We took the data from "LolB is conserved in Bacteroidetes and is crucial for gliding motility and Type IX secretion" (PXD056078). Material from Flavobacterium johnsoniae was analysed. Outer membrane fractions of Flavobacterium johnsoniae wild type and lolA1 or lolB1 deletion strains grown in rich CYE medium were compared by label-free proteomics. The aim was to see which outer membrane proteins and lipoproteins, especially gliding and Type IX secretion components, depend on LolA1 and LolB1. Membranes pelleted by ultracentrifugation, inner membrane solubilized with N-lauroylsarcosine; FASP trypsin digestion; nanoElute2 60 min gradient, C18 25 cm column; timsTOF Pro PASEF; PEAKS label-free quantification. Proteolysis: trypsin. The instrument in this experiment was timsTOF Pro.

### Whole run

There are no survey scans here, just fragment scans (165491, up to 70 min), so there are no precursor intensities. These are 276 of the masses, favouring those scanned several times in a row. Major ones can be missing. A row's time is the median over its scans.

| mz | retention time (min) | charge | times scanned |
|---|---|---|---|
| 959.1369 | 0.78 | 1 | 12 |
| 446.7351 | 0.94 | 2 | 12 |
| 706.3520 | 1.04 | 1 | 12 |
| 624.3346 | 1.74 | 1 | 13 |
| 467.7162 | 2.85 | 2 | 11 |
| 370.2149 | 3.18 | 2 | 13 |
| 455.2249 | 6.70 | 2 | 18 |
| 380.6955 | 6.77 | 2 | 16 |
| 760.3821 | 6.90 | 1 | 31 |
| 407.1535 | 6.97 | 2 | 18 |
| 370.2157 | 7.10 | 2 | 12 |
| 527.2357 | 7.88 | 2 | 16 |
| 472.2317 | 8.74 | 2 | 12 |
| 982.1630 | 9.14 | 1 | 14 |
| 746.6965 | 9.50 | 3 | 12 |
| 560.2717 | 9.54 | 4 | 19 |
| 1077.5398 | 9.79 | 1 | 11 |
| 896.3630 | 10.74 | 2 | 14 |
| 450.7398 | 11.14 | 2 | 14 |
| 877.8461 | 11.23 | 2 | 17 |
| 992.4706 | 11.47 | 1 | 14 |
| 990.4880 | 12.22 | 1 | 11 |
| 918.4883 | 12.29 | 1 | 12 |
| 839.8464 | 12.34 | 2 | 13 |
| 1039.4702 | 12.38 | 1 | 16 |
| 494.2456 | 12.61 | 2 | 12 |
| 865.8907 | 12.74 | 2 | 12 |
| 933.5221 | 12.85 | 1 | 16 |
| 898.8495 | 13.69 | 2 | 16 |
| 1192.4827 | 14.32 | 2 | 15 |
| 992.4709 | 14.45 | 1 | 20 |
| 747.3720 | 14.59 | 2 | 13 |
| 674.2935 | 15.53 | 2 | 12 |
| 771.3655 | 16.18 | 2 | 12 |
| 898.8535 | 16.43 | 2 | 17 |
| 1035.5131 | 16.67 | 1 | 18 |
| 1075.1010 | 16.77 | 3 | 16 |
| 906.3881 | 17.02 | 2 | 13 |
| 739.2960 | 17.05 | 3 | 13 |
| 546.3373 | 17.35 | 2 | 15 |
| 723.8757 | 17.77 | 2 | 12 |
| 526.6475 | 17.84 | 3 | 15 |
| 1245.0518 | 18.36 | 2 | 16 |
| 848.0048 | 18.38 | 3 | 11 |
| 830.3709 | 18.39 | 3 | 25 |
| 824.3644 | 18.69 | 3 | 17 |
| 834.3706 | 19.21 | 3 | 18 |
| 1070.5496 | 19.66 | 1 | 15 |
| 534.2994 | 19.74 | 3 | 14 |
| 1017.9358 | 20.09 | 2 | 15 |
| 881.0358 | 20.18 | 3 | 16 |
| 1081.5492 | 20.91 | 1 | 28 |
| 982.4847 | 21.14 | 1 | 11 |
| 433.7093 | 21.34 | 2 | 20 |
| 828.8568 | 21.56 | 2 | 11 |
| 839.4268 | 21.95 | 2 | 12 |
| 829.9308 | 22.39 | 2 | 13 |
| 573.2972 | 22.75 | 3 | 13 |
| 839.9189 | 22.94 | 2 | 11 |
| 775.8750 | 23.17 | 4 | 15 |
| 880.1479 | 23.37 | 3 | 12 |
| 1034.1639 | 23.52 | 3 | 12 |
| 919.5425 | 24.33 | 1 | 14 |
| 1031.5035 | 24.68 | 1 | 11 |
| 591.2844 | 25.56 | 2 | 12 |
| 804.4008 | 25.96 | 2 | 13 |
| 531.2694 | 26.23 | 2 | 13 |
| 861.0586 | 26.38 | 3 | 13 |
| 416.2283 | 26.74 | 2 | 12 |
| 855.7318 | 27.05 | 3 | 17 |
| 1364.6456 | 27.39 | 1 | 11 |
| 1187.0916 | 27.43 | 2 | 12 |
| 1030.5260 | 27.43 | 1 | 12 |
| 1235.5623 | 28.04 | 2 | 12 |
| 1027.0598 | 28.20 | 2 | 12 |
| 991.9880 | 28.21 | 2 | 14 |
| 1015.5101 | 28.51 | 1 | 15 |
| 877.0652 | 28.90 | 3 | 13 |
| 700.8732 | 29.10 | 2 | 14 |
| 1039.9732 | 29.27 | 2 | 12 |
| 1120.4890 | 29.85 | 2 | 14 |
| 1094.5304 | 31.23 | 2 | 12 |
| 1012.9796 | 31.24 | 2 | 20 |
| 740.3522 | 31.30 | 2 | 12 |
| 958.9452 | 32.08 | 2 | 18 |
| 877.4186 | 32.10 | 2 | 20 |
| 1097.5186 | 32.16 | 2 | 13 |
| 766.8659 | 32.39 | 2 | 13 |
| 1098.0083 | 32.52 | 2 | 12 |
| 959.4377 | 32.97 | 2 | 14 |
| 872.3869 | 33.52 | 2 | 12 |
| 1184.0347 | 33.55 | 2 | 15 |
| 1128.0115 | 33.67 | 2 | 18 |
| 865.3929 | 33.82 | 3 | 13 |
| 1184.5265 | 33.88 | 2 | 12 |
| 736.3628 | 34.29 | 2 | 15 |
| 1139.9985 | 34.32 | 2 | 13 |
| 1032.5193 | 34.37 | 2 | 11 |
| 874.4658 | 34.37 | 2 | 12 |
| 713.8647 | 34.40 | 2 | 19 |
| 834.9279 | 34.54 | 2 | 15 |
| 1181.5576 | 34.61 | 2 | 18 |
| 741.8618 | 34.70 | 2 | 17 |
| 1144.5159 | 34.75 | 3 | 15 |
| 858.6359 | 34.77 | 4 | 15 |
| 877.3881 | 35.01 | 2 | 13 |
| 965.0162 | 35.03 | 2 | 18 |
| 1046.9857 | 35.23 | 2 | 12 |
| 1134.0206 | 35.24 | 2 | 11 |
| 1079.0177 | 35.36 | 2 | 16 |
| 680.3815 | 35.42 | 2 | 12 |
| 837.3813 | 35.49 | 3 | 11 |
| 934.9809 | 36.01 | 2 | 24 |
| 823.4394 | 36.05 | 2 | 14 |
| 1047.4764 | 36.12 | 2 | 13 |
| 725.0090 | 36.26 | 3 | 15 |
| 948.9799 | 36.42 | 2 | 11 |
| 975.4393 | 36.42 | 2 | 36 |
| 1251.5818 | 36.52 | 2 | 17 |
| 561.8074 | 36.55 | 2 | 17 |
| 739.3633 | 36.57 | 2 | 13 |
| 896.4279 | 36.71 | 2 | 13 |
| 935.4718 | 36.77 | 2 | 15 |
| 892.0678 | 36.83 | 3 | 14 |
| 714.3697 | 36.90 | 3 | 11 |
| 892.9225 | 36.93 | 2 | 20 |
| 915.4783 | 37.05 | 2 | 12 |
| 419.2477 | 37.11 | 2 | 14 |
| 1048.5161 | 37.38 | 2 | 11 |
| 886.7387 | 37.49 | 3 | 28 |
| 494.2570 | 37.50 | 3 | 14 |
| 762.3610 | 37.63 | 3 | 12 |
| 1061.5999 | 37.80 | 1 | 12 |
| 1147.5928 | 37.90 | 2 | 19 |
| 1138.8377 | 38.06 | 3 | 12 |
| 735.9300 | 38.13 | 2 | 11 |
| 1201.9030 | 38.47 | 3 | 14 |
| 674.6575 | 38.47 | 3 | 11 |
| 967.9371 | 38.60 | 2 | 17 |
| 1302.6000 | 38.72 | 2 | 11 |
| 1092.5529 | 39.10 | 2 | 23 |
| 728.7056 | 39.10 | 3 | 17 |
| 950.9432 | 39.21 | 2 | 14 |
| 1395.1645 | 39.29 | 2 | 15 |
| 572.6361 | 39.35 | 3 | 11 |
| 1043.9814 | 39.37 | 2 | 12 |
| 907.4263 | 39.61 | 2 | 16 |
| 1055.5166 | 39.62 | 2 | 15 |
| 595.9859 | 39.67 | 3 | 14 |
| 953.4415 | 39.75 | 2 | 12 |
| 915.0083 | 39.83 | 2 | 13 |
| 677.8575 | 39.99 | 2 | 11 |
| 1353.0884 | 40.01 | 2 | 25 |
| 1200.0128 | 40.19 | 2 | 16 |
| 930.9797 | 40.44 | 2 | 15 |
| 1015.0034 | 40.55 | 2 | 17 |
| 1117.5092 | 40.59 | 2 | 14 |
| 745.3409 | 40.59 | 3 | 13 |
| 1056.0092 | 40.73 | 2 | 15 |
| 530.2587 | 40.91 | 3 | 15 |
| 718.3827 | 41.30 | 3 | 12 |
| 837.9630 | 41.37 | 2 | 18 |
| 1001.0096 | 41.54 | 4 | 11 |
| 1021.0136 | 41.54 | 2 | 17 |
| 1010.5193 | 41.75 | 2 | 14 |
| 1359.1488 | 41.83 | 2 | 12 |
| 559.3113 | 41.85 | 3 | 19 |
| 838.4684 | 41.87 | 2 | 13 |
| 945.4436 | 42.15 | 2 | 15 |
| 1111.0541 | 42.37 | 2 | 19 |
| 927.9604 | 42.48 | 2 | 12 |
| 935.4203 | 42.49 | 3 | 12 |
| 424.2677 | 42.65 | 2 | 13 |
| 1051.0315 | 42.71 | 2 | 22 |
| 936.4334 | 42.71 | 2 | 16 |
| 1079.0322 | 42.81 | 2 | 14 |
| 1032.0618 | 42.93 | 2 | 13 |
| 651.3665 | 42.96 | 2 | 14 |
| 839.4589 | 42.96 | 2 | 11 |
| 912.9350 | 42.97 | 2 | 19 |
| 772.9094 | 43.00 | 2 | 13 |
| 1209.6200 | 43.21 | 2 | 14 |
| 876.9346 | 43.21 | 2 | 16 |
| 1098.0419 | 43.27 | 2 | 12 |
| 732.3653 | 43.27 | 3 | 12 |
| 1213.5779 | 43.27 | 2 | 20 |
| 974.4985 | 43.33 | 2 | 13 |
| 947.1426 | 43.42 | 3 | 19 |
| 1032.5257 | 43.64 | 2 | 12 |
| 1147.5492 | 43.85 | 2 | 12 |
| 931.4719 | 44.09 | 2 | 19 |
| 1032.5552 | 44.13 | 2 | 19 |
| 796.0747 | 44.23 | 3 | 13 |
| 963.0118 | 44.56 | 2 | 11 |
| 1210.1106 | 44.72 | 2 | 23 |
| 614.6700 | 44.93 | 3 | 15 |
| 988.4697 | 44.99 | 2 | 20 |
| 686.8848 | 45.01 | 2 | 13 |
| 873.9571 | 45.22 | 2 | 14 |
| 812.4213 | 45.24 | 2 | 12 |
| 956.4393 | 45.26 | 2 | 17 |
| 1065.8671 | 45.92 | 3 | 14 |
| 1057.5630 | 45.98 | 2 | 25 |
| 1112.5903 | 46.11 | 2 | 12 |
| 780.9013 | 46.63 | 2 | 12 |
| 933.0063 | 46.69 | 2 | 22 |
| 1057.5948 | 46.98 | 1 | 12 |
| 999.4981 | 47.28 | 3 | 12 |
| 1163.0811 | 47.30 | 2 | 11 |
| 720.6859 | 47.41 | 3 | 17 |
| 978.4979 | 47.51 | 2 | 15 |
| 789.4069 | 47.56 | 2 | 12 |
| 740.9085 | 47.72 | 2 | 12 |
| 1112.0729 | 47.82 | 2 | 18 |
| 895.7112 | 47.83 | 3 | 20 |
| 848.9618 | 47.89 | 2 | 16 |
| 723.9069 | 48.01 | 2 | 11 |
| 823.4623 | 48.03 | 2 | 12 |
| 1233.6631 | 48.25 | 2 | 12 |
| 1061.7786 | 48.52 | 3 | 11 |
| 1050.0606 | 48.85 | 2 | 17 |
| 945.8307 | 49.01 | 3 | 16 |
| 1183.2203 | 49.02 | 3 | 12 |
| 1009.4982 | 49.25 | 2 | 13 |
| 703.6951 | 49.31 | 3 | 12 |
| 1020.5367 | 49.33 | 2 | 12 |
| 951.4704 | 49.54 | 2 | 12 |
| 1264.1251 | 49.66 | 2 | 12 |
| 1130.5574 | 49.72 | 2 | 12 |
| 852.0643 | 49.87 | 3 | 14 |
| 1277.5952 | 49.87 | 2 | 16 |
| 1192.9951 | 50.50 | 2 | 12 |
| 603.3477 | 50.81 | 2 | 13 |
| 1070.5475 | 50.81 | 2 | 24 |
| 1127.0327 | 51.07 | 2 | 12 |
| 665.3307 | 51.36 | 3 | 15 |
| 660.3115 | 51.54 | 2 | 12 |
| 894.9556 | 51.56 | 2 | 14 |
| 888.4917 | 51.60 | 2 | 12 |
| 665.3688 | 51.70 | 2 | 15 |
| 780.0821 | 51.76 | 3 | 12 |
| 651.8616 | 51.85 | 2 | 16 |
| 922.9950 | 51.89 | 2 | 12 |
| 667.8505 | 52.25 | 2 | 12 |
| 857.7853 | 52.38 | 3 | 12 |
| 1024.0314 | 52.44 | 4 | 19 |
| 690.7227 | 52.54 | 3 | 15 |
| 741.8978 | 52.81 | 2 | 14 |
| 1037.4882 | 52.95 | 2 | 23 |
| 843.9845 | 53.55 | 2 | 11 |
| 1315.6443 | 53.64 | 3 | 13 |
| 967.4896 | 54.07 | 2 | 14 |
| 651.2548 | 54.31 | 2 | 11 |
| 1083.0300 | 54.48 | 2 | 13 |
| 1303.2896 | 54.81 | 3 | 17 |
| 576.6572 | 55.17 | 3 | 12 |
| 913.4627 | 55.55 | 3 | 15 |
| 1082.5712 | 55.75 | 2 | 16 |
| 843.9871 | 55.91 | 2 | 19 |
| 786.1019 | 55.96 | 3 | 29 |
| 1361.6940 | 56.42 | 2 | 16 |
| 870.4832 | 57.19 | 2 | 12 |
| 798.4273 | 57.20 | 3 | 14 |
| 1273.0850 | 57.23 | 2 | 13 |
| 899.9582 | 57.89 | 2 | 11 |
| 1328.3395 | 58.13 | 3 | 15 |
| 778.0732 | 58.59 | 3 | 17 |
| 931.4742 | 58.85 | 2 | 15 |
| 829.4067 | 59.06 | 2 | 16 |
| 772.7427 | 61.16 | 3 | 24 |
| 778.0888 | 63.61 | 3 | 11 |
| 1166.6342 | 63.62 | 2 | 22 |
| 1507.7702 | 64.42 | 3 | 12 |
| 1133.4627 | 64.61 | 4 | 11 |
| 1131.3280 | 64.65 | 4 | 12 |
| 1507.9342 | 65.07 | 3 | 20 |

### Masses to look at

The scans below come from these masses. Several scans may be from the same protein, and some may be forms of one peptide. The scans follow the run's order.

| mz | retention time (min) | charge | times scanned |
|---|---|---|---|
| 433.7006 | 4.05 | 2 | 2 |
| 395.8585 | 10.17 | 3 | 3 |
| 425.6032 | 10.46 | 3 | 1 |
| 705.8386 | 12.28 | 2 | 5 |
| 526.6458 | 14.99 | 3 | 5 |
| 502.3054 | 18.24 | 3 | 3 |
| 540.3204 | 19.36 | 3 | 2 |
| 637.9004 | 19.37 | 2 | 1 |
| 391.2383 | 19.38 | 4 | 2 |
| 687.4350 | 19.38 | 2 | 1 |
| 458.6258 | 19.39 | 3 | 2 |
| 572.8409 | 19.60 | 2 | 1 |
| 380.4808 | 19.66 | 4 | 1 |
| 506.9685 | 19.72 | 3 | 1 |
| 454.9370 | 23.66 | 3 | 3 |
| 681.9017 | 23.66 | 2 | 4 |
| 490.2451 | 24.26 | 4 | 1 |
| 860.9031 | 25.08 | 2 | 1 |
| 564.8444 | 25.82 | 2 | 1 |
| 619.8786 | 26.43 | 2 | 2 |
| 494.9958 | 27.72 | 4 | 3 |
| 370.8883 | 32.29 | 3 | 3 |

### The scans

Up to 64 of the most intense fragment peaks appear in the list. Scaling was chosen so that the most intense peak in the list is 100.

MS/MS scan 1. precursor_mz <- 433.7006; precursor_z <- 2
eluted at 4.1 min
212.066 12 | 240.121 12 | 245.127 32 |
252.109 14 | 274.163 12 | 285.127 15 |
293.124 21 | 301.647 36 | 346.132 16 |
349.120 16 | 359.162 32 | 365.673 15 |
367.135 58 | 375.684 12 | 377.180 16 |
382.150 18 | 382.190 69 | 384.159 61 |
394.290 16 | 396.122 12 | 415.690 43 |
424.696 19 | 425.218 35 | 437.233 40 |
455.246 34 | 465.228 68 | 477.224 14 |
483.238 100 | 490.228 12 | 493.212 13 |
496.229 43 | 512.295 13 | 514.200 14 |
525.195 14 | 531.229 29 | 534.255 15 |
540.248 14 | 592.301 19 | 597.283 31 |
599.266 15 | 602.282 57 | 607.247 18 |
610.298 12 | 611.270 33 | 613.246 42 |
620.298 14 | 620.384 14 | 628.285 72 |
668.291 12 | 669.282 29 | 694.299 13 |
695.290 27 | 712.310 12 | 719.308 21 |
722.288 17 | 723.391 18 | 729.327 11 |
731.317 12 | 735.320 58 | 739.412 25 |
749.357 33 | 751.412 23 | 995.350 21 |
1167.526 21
Putative peptide: HTPFHNN
Assignment confidence: 98%
From: Elongation factor Tu (tuf, A5FIJ9)
Peaks accounted for:
m/z 483.24: b4
m/z 628.29: y5
m/z 382.19: internal PFH
m/z 465.23: b4-18
m/z 384.16: y3
m/z 367.14: y3-17
m/z 602.28: b5-18
m/z 496.23: internal PFHN
m/z 301.65: b5-18^2+
m/z 359.16: b6-17^2+
m/z 531.23: y4
m/z 424.70: prec-18^2+
m/z 592.30: a5
m/z 620.30: b5
m/z 514.20: y4-17
m/z 712.31: y6-17
m/z 729.33: y6

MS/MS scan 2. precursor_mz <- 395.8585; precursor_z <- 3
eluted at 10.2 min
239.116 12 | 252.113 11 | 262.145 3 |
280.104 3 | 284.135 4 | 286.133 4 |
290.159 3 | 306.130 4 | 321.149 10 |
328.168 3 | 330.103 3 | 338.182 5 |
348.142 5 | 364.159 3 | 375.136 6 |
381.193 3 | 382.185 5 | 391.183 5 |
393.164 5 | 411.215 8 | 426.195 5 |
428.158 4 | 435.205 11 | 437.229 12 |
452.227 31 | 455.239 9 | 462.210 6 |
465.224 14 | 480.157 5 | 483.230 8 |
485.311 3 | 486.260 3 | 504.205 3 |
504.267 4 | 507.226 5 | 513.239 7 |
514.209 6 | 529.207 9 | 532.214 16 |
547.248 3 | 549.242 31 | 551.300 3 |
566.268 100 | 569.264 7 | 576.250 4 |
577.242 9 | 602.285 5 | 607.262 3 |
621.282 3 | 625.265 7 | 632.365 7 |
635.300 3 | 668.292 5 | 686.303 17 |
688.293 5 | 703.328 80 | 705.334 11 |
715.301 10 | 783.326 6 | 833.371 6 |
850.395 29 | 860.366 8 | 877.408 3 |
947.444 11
Relative to scan 1, this peptide measures about 319.17 Da heavier. Shared peaks include that scan's b4. Shifted by that mass: scan 1's y3 to 703.33 (y5 here), y4 to 850.40 (y6 here), y5 to 947.44 (y7 here).
Putative peptide: HTPFHNNYR
Assignment confidence: 99%
From: Elongation factor Tu (tuf, A5FIJ9)
Peaks accounted for:
m/z 566.27: y4
m/z 703.33: y5
m/z 452.23: y3
m/z 549.24: y4-17
m/z 850.40: y6
m/z 686.30: y5-17
m/z 465.22: b4-18
m/z 239.12: b2
m/z 947.44: y7
m/z 435.21: y3-17
m/z 455.24: a4
m/z 483.23: b4
m/z 833.37: y6-17
m/z 602.29: b5-18
m/z 382.19: internal PFH
m/z 338.18: y2
m/z 284.14: y6^3+

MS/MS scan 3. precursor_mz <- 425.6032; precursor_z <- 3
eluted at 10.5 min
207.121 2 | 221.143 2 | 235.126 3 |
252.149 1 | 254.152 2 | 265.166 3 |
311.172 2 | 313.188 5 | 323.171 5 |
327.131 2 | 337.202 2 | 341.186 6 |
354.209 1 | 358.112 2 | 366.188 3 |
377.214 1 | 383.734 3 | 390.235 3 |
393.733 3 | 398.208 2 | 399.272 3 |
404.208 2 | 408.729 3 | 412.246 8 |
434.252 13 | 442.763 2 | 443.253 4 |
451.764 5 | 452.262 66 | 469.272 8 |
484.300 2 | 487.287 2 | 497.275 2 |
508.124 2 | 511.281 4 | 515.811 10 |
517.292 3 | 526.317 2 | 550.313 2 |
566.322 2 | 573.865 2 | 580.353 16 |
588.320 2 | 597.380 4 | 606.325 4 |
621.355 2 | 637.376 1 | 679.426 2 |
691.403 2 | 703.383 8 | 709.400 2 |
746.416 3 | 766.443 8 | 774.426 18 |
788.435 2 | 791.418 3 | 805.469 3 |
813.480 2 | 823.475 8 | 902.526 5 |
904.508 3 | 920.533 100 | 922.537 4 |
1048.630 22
Putative peptide: IIKPGSVKPHAK
Assignment confidence: 99%
From: Elongation factor Tu (tuf, A5FIJ9)
Peaks accounted for:
m/z 920.53: y9
m/z 452.26: y4
m/z 1048.63: y10
m/z 580.35: y5
m/z 434.25: y4-18
m/z 515.81: y10-18^2+
m/z 412.25: y8^2+
m/z 823.48: y8
m/z 766.44: y7
m/z 902.53: y9-18
m/z 451.76: y9-18^2+
m/z 805.47: y8-18
m/z 383.73: y7^2+
m/z 679.43: y6

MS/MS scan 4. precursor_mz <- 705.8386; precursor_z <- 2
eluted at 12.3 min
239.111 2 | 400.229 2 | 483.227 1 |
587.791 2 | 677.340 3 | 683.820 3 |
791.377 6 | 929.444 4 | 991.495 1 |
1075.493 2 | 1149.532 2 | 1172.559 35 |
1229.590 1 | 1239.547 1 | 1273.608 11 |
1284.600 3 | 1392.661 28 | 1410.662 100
Against scan 2, the neutral mass is about 225.11 Da heavier. Recurring here: scan 2's b2 and b4. Shifted by that mass: that scan's y3 to 677.34 (y5 here), y4 to 791.38 (y6 here), y6 to 1075.49 (y8 here), y7 to 1172.56 (y9 here).
Putative peptide: HTPFHNNYRPQ
Assignment confidence: 99%
From: Elongation factor Tu (tuf, A5FIJ9)
Peaks accounted for:
m/z 1410.66: prec
m/z 1172.56: y9
m/z 1273.61: y10
m/z 791.38: y6
m/z 677.34: y5
m/z 239.11: b2
m/z 1149.53: b9-18
m/z 1075.49: y8
m/z 400.23: y3
m/z 483.23: b4

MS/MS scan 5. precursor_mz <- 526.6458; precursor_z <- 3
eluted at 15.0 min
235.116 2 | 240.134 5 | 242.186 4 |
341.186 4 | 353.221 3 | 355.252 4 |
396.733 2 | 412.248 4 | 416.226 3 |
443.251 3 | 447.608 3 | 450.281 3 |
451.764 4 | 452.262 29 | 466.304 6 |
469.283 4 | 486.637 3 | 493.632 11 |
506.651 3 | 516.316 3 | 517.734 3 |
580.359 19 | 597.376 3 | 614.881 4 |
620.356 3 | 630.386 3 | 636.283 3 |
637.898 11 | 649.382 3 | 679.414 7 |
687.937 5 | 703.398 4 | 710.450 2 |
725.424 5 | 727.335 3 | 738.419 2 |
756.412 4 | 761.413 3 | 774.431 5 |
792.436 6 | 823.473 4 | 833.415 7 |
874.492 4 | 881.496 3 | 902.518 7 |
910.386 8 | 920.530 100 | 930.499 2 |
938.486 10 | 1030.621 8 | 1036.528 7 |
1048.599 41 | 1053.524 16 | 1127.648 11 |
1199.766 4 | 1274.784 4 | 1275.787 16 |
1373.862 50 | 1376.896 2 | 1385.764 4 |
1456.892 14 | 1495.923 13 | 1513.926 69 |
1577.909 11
Compared with scan 3, this peptide measures about 303.13 Da heavier. Recurring here: that scan's y4, y5, y6, y8, y8^2+ and y9.
Putative peptide: GM(ox)VIIKPGSVKPHAK
Assignment confidence: 99%
From: Elongation factor Tu (tuf, A5FIJ9)
Peaks accounted for:
m/z 920.53: y9
m/z 1373.86: y13
m/z 452.26: y4
m/z 580.36: y5
m/z 1456.89: y14-64
m/z 637.90: y12^2+
m/z 1577.91: prec
m/z 1030.62: y10-18
m/z 902.52: y9-18
m/z 679.41: y6
m/z 466.30: b5-64
m/z 240.13: b3-64
m/z 1274.78: y12
m/z 451.76: y9-18^2+
m/z 823.47: y8
m/z 242.19: internal IK
m/z 412.25: y8^2+
m/z 881.50: b9-18
m/z 738.42: b7-17

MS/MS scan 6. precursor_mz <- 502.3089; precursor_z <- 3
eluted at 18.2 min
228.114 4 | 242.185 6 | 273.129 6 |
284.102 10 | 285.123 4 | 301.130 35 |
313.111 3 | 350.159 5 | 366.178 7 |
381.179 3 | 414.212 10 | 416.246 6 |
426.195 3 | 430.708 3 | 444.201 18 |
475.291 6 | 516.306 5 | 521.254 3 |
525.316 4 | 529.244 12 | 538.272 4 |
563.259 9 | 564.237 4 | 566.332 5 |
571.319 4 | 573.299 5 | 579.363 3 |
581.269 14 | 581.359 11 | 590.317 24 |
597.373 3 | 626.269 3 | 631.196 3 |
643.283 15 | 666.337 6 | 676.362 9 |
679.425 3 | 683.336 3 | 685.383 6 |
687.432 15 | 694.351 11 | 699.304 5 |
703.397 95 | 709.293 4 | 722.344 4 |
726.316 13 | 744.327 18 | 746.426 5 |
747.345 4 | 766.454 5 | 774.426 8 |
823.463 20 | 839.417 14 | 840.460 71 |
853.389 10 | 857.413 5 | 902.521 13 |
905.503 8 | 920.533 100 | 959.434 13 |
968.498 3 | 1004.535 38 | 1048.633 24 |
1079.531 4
Against scan 3, the neutral mass is about 230.12 Da heavier. The peaks in common include that scan's y6, y7, y8, y9 and y10.
Putative peptide: MVIIKPGSVKPHAK
Assignment confidence: 99%
From: Elongation factor Tu (tuf, A5FIJ9)
Peaks accounted for:
m/z 920.53: y9
m/z 1048.63: y10
m/z 823.46: y8
m/z 687.43: y13^2+
m/z 902.52: y9-18
m/z 581.36: y11^2+
m/z 566.33: internal PGSVKP
m/z 766.45: y7
m/z 516.31: y10-17^2+
m/z 679.43: y6

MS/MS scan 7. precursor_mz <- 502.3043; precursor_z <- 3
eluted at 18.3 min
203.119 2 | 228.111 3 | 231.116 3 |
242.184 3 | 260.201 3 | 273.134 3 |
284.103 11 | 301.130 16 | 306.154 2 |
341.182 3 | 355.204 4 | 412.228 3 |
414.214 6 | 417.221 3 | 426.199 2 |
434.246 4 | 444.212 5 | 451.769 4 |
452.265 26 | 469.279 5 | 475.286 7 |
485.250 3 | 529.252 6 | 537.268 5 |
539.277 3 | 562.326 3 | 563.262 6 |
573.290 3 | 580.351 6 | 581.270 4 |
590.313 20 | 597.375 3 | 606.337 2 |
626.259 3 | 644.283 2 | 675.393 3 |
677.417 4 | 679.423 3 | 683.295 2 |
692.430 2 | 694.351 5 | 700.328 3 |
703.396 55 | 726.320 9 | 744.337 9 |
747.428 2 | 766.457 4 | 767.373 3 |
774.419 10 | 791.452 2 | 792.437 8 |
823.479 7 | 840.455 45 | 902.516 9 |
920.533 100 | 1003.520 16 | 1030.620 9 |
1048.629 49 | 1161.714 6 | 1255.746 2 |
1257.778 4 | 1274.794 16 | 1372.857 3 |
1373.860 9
The same precursor as scan 6 and at about the same time. The peaks in common include scan 6's y6, y7, y8, y9 and y10.
Putative peptide: MVIIKPGSVKPHAK
Assignment confidence: 99%
From: Elongation factor Tu (tuf, A5FIJ9)
Peaks accounted for:
m/z 920.53: y9
m/z 1048.63: y10
m/z 452.27: y4
m/z 1274.79: y12
m/z 1373.86: y13
m/z 1030.62: y10-18
m/z 902.52: y9-18
m/z 823.48: y8
m/z 580.35: y5
m/z 1161.71: y11
m/z 469.28: internal PGSVK
m/z 766.46: y7
m/z 355.20: y3
m/z 1257.78: y12-17
m/z 451.77: y9-18^2+
m/z 231.12: b2
m/z 679.42: y6
m/z 341.18: internal PGSV
m/z 242.18: internal IK
m/z 203.12: a2
m/z 306.15: internal PHA

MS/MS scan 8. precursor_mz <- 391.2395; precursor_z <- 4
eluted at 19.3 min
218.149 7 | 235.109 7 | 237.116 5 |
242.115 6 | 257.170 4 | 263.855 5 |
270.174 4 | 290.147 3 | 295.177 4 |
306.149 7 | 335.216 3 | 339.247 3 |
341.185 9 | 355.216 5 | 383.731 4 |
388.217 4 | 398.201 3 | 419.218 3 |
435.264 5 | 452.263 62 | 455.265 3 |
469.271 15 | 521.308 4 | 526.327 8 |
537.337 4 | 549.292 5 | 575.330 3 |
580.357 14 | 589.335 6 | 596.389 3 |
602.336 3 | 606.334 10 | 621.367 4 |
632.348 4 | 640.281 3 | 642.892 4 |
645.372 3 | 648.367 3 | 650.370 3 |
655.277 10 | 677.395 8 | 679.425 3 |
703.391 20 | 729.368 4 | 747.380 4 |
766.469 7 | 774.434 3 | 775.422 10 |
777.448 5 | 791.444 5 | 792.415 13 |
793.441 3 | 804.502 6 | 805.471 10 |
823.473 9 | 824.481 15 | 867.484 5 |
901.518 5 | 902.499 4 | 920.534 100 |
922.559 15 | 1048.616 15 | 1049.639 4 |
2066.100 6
Compared with scan 5, the neutral mass is about 15.99 Da lighter. Recurring here: scan 5's y4, y5, y6, y8 and y9.
Putative peptide: GMVIIKPGSVKPHAK
Assignment confidence: 99%
From: Elongation factor Tu (tuf, A5FIJ9)
Peaks accounted for:
m/z 920.53: y9
m/z 452.26: y4
m/z 1048.62: y10
m/z 580.36: y5
m/z 805.47: y8-18
m/z 341.19: internal PGSV
m/z 823.47: y8
m/z 218.15: y2
m/z 766.47: y7
m/z 242.12: internal PGS
m/z 383.73: y7^2+
m/z 679.43: y6

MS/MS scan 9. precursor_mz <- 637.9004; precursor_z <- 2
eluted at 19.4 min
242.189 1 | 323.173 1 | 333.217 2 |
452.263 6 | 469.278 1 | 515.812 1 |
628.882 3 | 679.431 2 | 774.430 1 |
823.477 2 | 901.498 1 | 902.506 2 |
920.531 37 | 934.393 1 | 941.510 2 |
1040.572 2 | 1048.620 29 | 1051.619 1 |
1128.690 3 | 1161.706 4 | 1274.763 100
The same neutral mass as scan 3, in a different charge state, but 9 min later. The peaks in common include that scan's y4, y6, y8, y9 and y10.
Putative peptide: IIKPGSVKPHAK
Assignment confidence: 99%
From: Elongation factor Tu (tuf, A5FIJ9)
Peaks accounted for:
m/z 920.53: y9
m/z 1048.62: y10
m/z 452.26: y4
m/z 1161.71: y11
m/z 1128.69: b11
m/z 823.48: y8
m/z 679.43: y6
m/z 902.51: y9-18
m/z 515.81: y10-18^2+
m/z 469.28: internal PGSVK

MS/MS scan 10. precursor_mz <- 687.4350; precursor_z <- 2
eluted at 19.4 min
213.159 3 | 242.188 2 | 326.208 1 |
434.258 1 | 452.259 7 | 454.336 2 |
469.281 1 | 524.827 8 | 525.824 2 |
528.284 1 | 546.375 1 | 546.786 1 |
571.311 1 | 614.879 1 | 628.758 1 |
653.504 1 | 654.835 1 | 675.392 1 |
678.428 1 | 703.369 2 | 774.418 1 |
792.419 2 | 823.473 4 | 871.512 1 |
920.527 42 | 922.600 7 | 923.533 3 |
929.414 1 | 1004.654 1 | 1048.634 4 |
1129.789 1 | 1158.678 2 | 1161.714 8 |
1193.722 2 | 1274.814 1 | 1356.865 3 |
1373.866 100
Against scan 3, this peptide measures about 99.07 Da heavier. The peaks in common include scan 3's y4, y8, y9 and y10.
Putative peptide: VIIKPGSVKPHAK
Assignment confidence: 99%
From: Elongation factor Tu (tuf, A5FIJ9)
Peaks accounted for:
m/z 1373.87: prec
m/z 920.53: y9
m/z 1161.71: y11
m/z 524.83: y10^2+
m/z 452.26: y4
m/z 922.60: b9
m/z 1048.63: y10
m/z 823.47: y8
m/z 213.16: b2
m/z 454.34: b4
m/z 678.43: prec-18^2+
m/z 1274.81: y12

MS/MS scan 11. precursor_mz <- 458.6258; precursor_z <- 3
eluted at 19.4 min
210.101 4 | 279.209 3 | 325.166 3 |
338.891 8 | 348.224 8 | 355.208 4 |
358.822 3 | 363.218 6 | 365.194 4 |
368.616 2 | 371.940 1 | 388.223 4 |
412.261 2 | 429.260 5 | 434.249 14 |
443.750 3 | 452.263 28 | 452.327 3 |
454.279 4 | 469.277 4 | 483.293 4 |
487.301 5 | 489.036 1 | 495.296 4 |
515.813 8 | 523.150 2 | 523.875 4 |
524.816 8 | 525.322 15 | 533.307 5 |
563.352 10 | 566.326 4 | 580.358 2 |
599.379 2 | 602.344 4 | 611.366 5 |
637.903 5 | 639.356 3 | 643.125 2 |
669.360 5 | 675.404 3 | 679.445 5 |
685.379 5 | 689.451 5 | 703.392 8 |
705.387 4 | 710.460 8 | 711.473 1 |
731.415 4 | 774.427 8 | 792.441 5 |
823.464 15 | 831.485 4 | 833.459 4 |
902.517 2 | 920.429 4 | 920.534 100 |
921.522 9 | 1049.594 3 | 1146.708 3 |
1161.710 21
The same neutral mass as scan 10, at another charge and at about the same time. Recurring here: scan 10's y4, y8, y9, y10^2+ and y11.
Putative peptide: VIIKPGSVKPHAK
Assignment confidence: 99%
From: Elongation factor Tu (tuf, A5FIJ9)
Peaks accounted for:
m/z 920.53: y9
m/z 452.26: y4
m/z 1161.71: y11
m/z 823.46: y8
m/z 434.25: y4-18
m/z 348.22: b7^2+
m/z 515.81: y10-18^2+
m/z 524.82: y10^2+
m/z 637.90: y12^2+
m/z 355.21: y3
m/z 469.28: internal PGSVK
m/z 566.33: internal PGSVKP
m/z 902.52: y9-18
m/z 580.36: y5

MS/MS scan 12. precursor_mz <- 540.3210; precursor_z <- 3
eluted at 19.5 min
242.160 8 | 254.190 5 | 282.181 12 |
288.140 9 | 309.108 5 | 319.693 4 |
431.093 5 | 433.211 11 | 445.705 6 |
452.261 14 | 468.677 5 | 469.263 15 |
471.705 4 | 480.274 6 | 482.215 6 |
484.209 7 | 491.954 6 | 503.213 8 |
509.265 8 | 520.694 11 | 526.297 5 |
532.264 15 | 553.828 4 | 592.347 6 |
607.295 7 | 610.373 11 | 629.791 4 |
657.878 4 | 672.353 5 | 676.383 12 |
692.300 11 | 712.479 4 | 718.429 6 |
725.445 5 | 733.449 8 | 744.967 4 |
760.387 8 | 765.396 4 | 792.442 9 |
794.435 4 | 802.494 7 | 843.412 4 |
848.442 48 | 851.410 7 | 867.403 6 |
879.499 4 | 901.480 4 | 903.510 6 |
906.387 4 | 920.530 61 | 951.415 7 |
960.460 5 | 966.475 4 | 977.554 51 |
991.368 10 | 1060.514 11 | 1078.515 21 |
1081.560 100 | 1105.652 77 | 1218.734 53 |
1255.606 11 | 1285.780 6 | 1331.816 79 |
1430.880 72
Putative peptide: GMVIIK(cam)PGSVKPHAK
Assignment confidence: 20%
Runners-up: GMVIIKPGSVK(cam)PHAK - 15%
From: Elongation factor Tu (tuf, A5FIJ9), if the peptide is right
Peaks accounted for (best match):
m/z 1331.82: y12
m/z 1105.65: y10
m/z 1430.88: y13
m/z 920.53: y9
m/z 1218.73: y11
m/z 452.26: y4
m/z 288.14: b3
m/z 903.51: y9-17

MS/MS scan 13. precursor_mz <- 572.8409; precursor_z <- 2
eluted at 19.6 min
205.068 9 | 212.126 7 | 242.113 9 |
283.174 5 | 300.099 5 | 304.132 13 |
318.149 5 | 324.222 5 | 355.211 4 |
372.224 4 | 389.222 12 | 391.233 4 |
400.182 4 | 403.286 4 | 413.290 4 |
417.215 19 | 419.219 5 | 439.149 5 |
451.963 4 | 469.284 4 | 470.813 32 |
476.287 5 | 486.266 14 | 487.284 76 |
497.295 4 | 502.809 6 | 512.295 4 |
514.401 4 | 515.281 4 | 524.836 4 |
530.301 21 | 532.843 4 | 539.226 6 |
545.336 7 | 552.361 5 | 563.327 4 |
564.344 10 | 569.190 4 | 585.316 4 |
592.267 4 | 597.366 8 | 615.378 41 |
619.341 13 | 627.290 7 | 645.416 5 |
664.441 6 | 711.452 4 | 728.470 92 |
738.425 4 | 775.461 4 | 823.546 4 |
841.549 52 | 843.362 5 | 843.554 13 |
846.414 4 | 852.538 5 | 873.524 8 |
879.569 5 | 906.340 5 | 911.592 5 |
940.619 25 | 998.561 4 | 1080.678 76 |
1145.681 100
Relative to scan 5, this peptide measures about 433.25 Da lighter. Moved by the same mass: scan 5's y9 to 487.28 (y5 here), y12 to 841.55 (y8 here), y13 to 940.62 (y9 here).
Putative peptide: GM(ox)VIIKPGSVK
Assignment confidence: 99%
From: Elongation factor Tu (tuf, A5FIJ9)
Peaks accounted for:
m/z 728.47: y7
m/z 487.28: y5
m/z 841.55: y8
m/z 615.38: y6
m/z 470.81: y9^2+
m/z 940.62: y9
m/z 530.30: b5
m/z 417.22: b4
m/z 304.13: b3
m/z 389.22: a4
m/z 242.11: internal PGS
m/z 205.07: b2
m/z 597.37: y6-18
m/z 283.17: internal KPG
m/z 823.55: y8-18
m/z 738.43: b7-17
m/z 469.28: y5-18
m/z 998.56: b10
m/z 512.30: b5-18
m/z 372.22: y4-18

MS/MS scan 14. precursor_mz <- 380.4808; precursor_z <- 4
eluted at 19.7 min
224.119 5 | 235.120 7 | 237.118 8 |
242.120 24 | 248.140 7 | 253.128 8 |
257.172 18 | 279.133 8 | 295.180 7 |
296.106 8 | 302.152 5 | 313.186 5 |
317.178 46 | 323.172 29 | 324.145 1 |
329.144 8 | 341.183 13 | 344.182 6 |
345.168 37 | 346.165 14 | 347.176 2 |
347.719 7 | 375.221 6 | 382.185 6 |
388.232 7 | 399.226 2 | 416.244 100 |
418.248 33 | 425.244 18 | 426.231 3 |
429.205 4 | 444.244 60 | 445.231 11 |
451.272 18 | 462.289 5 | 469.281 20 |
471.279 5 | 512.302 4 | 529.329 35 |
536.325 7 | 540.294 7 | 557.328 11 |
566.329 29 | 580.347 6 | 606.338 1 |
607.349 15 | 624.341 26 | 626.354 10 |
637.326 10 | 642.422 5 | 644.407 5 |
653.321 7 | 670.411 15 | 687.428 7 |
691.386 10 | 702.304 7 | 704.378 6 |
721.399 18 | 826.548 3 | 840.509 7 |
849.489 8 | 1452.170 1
Putative peptide: RGMVIIKPGSVKPH
Assignment confidence: 99%
From: Elongation factor Tu (tuf, A5FIJ9)
Peaks accounted for:
m/z 416.24: y8-18^2+
m/z 444.24: b4
m/z 317.18: a3
m/z 345.17: b3
m/z 529.33: y10-18^2+
m/z 566.33: internal PGSVKP
m/z 624.34: y6
m/z 425.24: y8^2+
m/z 721.40: y7
m/z 670.41: b6
m/z 557.33: b5
m/z 849.49: y8
m/z 253.13: y2
m/z 540.29: b5-17
m/z 704.38: y7-17
m/z 426.23: b4-18
m/z 606.34: y6-18

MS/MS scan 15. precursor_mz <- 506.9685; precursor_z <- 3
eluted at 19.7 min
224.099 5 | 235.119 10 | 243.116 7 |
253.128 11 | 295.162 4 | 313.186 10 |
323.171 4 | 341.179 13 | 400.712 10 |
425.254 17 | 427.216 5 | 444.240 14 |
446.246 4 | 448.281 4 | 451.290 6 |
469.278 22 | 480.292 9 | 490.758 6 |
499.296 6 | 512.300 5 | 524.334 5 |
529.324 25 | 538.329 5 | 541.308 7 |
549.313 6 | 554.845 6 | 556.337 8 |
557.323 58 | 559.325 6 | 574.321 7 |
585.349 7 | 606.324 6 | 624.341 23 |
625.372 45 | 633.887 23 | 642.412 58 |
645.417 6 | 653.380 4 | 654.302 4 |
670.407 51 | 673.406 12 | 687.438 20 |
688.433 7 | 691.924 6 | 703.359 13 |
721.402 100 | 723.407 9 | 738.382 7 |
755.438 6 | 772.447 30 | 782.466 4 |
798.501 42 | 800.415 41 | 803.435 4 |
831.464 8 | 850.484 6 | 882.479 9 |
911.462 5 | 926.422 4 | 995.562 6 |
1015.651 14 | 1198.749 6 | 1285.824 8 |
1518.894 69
The same neutral mass as scan 14, at another charge and at about the same time. Recurring here: scan 14's b4, b5, b6, y2, y6, y7 and y8^2+.
Putative peptide: RGMVIIKPGSVKPH
Assignment confidence: 99%
From: Elongation factor Tu (tuf, A5FIJ9)
Peaks accounted for:
m/z 721.40: y7
m/z 1518.89: prec
m/z 642.41: a6
m/z 557.32: b5
m/z 670.41: b6
m/z 625.37: b12-17^2+
m/z 798.50: b7
m/z 529.32: y10-18^2+
m/z 633.89: b12^2+
m/z 624.34: y6
m/z 469.28: internal PGSVK
m/z 425.25: y8^2+
m/z 444.24: b4
m/z 341.18: internal PGSV
m/z 673.41: b13-18^2+
m/z 253.13: y2
m/z 235.12: y2-18
m/z 480.29: y4
m/z 606.32: y6-18
m/z 549.31: y5-18
m/z 427.22: b4-17
m/z 538.33: y10^2+
m/z 653.38: y12^2+
m/z 448.28: b8^2+

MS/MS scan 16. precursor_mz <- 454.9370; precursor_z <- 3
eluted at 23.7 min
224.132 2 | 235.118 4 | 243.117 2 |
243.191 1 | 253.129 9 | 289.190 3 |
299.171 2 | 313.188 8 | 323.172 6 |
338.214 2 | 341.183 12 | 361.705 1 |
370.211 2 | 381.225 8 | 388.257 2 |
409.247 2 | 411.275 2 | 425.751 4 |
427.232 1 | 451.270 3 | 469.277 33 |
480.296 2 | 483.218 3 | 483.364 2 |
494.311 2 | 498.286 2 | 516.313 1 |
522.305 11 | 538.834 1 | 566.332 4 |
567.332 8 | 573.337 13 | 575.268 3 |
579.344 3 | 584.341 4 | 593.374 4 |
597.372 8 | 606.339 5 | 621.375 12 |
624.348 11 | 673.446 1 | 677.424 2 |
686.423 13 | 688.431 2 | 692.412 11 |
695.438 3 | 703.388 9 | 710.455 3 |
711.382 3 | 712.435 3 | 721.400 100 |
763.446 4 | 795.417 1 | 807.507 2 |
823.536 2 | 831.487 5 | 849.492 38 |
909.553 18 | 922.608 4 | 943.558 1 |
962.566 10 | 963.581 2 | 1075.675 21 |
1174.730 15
Relative to scan 15, the neutral mass is about 156.09 Da lighter. Shared peaks include that scan's y2, y4, y6 and y7.
Putative peptide: GMVIIKPGSVKPH
Assignment confidence: 99%
From: Elongation factor Tu (tuf, A5FIJ9)
Peaks accounted for:
m/z 721.40: y7
m/z 849.49: y8
m/z 469.28: internal PGSVK
m/z 1075.68: y10
m/z 1174.73: y11
m/z 341.18: internal PGSV
m/z 624.35: y6
m/z 962.57: y9
m/z 253.13: y2
m/z 703.39: y7-18
m/z 381.23: y3
m/z 313.19: b6-17^2+
m/z 567.33: y5
m/z 831.49: y8-18
m/z 606.34: y6-18
m/z 566.33: internal PGSVKP
m/z 235.12: y2-18
m/z 480.30: y4
m/z 370.21: internal KPGS

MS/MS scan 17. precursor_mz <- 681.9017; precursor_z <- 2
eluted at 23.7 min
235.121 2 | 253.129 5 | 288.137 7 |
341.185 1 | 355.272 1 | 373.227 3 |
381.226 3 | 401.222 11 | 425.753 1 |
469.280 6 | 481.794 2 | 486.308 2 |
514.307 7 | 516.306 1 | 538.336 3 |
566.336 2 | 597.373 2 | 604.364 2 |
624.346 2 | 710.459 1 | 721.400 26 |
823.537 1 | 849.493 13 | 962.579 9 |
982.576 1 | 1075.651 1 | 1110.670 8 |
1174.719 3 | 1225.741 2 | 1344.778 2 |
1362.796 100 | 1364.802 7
Same neutral mass as scan 16, in a different charge state and at about the same time. The peaks in common include scan 16's y2, y3, y6, y7, y8, y9, y10 and y11.
Putative peptide: GMVIIKPGSVKPH
Assignment confidence: 99%
From: Elongation factor Tu (tuf, A5FIJ9)
Peaks accounted for:
m/z 1362.80: prec
m/z 721.40: y7
m/z 849.49: y8
m/z 401.22: b4
m/z 962.58: y9
m/z 1110.67: b11
m/z 288.14: b3
m/z 514.31: b5
m/z 469.28: internal PGSVK
m/z 253.13: y2
m/z 538.34: y10^2+
m/z 1174.72: y11
m/z 381.23: y3
m/z 373.23: a4
m/z 235.12: y2-18
m/z 624.35: y6
m/z 604.36: b12^2+
m/z 486.31: a5
m/z 481.79: y9^2+
m/z 341.19: internal PGSV
m/z 1075.65: y10
m/z 355.27: internal IIK
m/z 982.58: b10

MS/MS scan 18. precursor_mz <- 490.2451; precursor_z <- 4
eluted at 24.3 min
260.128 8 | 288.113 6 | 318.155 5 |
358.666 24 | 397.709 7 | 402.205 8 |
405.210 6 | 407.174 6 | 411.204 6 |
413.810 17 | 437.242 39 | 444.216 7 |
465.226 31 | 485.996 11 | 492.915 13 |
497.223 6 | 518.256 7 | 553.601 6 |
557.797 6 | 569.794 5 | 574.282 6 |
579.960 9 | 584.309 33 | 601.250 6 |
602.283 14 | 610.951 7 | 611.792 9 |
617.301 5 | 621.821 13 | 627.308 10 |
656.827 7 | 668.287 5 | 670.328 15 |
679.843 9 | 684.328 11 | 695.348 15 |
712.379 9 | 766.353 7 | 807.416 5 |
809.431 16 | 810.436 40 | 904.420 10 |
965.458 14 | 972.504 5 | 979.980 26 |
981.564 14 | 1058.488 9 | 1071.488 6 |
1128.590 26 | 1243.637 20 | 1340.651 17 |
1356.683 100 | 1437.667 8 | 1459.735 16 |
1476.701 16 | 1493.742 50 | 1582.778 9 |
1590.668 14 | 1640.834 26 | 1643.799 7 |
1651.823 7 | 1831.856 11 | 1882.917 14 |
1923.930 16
Putative peptide: HT(-h2o)PFHNNYRPQFYVR
Assignment confidence: 85%
From: Elongation factor Tu (tuf, A5FIJ9)
Peaks accounted for:
m/z 1356.68: y10
m/z 1493.74: y11
m/z 437.24: y3
m/z 584.31: y4
m/z 465.23: b4
m/z 1640.83: y12
m/z 1128.59: y8
m/z 358.67: b6^2+
m/z 809.43: y6
m/z 1476.70: y11-17
m/z 670.33: y10-17^2+
m/z 695.35: y5-17
m/z 602.28: b5
m/z 621.82: y9^2+
m/z 486.00: prec-17^4+
m/z 579.96: y13^3+
m/z 712.38: y5
m/z 407.17: b7-17^2+
m/z 497.22: b8^2+
m/z 318.16: b3

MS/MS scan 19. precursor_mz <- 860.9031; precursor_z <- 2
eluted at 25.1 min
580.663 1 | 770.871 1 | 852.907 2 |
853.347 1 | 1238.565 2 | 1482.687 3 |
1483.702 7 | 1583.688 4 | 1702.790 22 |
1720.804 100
Putative peptide: HTPFHNNYRPQFY
Assignment confidence: 60%
From: Elongation factor Tu (tuf, A5FIJ9), if the peptide is right
Peaks accounted for:
m/z 1720.80: prec
m/z 1482.69: y11
m/z 1238.57: y9

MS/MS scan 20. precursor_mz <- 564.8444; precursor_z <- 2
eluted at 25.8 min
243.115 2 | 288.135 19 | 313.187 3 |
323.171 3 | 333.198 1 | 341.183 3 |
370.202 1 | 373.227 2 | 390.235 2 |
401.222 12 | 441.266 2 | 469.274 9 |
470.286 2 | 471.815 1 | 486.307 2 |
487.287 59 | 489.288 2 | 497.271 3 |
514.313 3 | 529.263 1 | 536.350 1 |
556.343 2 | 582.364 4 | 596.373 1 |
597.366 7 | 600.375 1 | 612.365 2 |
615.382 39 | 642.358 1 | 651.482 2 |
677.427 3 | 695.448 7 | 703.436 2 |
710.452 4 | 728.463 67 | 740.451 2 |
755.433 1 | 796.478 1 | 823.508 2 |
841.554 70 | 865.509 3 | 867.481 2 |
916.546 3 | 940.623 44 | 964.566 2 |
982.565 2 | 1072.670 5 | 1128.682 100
Compared with scan 13, the neutral mass is about 15.99 Da lighter. Shared peaks include scan 13's y5, y6, y7, y8 and y9. Shifted by that mass: that scan's b3 to 288.14, b4 to 401.22, b5 to 514.31, b10 to 982.57.
Putative peptide: GMVIIKPGSVK
Assignment confidence: 99%
From: Elongation factor Tu (tuf, A5FIJ9)
Peaks accounted for:
m/z 1128.68: prec
m/z 841.55: y8
m/z 728.46: y7
m/z 487.29: y5
m/z 940.62: y9
m/z 615.38: y6
m/z 288.14: b3
m/z 401.22: b4
m/z 469.27: y5-18
m/z 597.37: y6-18
m/z 710.45: y7-18
m/z 341.18: internal PGSV
m/z 313.19: b6-17^2+
m/z 514.31: b5
m/z 865.51: b9-18
m/z 373.23: a4
m/z 390.24: y4
m/z 982.57: b10
m/z 964.57: b10-18
m/z 796.48: b8

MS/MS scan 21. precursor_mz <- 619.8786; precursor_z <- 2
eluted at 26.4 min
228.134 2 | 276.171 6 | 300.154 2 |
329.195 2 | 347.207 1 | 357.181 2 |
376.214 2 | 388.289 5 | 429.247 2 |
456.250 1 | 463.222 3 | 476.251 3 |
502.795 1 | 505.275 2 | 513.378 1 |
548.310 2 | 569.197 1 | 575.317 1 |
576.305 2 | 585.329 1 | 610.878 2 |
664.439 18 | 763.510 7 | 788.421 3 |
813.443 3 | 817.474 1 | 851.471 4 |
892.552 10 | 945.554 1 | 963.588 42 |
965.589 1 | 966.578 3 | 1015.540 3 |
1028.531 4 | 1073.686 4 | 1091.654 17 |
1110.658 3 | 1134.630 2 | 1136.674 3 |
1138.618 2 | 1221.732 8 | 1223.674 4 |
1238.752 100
Putative peptide: FKAEVYILKK
Assignment confidence: 99%
From: Elongation factor Tu (tuf, A5FIJ9)
Peaks accounted for:
m/z 1238.75: prec
m/z 963.59: y8
m/z 664.44: y5
m/z 892.55: y7
m/z 763.51: y6
m/z 276.17: b2
m/z 388.29: y3
m/z 851.47: b7
m/z 463.22: internal AEVY
m/z 476.25: b4
m/z 329.20: b3-18
m/z 610.88: prec-18^2+
m/z 300.15: internal AEV
m/z 575.32: b5
m/z 347.21: b3

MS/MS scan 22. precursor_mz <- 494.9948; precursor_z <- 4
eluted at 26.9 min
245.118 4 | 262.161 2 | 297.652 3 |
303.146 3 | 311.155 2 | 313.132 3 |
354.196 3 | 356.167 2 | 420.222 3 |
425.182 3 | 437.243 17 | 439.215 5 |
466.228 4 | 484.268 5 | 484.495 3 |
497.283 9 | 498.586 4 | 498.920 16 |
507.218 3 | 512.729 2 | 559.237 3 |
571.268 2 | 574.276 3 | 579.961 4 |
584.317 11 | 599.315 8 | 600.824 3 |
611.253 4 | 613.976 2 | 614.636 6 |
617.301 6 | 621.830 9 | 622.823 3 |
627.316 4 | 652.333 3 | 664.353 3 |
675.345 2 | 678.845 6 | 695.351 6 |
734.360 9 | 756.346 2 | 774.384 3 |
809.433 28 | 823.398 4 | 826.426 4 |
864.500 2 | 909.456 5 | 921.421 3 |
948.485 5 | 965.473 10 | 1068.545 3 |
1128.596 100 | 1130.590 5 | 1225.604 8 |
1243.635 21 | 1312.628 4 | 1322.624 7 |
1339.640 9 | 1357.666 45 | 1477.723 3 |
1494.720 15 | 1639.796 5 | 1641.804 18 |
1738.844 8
Putative peptide: HTPFHN(deam)NYRPQFYVR
Assignment confidence: 45%
Runners-up: HTPFHNNYRPQFYVR picked at isotope +1 - 5%
From: Elongation factor Tu (tuf, A5FIJ9), if the peptide is right
Peaks accounted for (best match):
m/z 1128.60: y8
m/z 1357.67: y10
m/z 809.43: y6
m/z 1641.80: y12
m/z 437.24: y3
m/z 498.92: y11^3+
m/z 1494.72: y11
m/z 584.32: y4
m/z 621.83: y9^2+
m/z 1225.60: y9-17
m/z 1738.84: y13
m/z 695.35: y5-17
m/z 1477.72: y11-17
m/z 420.22: y3-17
m/z 425.18: b7^2+
m/z 613.98: y14^3+

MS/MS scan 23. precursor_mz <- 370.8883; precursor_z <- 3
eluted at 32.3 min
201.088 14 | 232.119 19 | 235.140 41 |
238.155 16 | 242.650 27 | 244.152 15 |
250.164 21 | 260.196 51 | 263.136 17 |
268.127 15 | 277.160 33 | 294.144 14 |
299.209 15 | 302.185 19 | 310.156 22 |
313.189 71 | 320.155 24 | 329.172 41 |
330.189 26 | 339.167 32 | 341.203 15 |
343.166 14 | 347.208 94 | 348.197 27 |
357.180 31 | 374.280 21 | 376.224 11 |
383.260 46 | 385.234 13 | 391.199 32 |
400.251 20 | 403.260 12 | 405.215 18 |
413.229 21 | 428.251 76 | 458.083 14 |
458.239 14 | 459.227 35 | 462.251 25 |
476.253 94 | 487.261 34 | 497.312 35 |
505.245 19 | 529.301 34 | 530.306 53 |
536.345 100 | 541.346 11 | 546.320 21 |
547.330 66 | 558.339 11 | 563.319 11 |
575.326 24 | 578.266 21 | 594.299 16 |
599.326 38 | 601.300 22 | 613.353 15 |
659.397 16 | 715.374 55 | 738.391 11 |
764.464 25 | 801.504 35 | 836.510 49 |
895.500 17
Compared with scan 21, the neutral mass is about 128.10 Da lighter. Shared peaks include scan 21's b3, b4 and b5. Shifted by that mass: that scan's y3 to 260.20 (y2 here), y5 to 536.35 (y4 here), y7 to 764.46 (y6 here).
Putative peptide: FKAEVYILK
Assignment confidence: 98%
From: Elongation factor Tu (tuf, A5FIJ9)
Peaks accounted for:
m/z 536.35: y4
m/z 476.25: b4
m/z 347.21: b3
m/z 428.25: internal KAEV
m/z 547.33: a5
m/z 260.20: y2
m/z 459.23: b4-17
m/z 330.19: b3-17
m/z 764.46: y6
m/z 575.33: b5
m/z 458.24: b4-18
m/z 738.39: b6
m/z 376.22: internal VYI

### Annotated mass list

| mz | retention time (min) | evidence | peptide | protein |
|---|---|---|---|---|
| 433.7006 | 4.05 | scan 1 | HTPFHNN | tuf |
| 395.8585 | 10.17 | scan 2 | HTPFHNNYR | tuf |
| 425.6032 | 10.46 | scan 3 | IIKPGSVKPHAK | tuf |
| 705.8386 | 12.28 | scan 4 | HTPFHNNYRPQ | tuf |
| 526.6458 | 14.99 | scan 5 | GM(ox)VIIKPGSVKPHAK | tuf |
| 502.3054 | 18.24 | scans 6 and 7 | MVIIKPGSVKPHAK | tuf |
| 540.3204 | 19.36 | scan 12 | GMVIIK(cam)PGSVKPHAK (only a guess) | tuf, if the peptide is right |
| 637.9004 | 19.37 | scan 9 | IIKPGSVKPHAK | tuf |
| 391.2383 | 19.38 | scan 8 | GMVIIKPGSVKPHAK | tuf |
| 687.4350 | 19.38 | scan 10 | VIIKPGSVKPHAK | tuf |
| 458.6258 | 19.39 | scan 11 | VIIKPGSVKPHAK | tuf |
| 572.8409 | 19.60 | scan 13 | GM(ox)VIIKPGSVK | tuf |
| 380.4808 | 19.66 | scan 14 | RGMVIIKPGSVKPH | tuf |
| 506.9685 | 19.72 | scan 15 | RGMVIIKPGSVKPH | tuf |
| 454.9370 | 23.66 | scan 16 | GMVIIKPGSVKPH | tuf |
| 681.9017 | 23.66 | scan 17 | GMVIIKPGSVKPH | tuf |
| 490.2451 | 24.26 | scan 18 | HT(-h2o)PFHNNYRPQFYVR | tuf |
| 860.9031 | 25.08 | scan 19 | HTPFHNNYRPQFY (uncertain) | tuf, if the peptide is right |
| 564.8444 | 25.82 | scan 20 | GMVIIKPGSVK | tuf |
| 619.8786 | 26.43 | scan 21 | FKAEVYILKK | tuf |
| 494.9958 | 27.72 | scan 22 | HTPFHN(deam)NYRPQFYVR (only a guess) | tuf, if the peptide is right |
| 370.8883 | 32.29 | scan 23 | FKAEVYILK | tuf |

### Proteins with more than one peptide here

- Scans 1, 2, 3, 4, 5, 6, 7, 8, 9, 10, 11, 13, 14, 15, 16, 17, 18, 20, 21 and 23: 13 peptides of Elongation factor Tu (tuf, A5FIJ9). These scans cover residues 290-315 and 321-335 of its 395 residues. Scans 12, 19 and 22 may belong here too.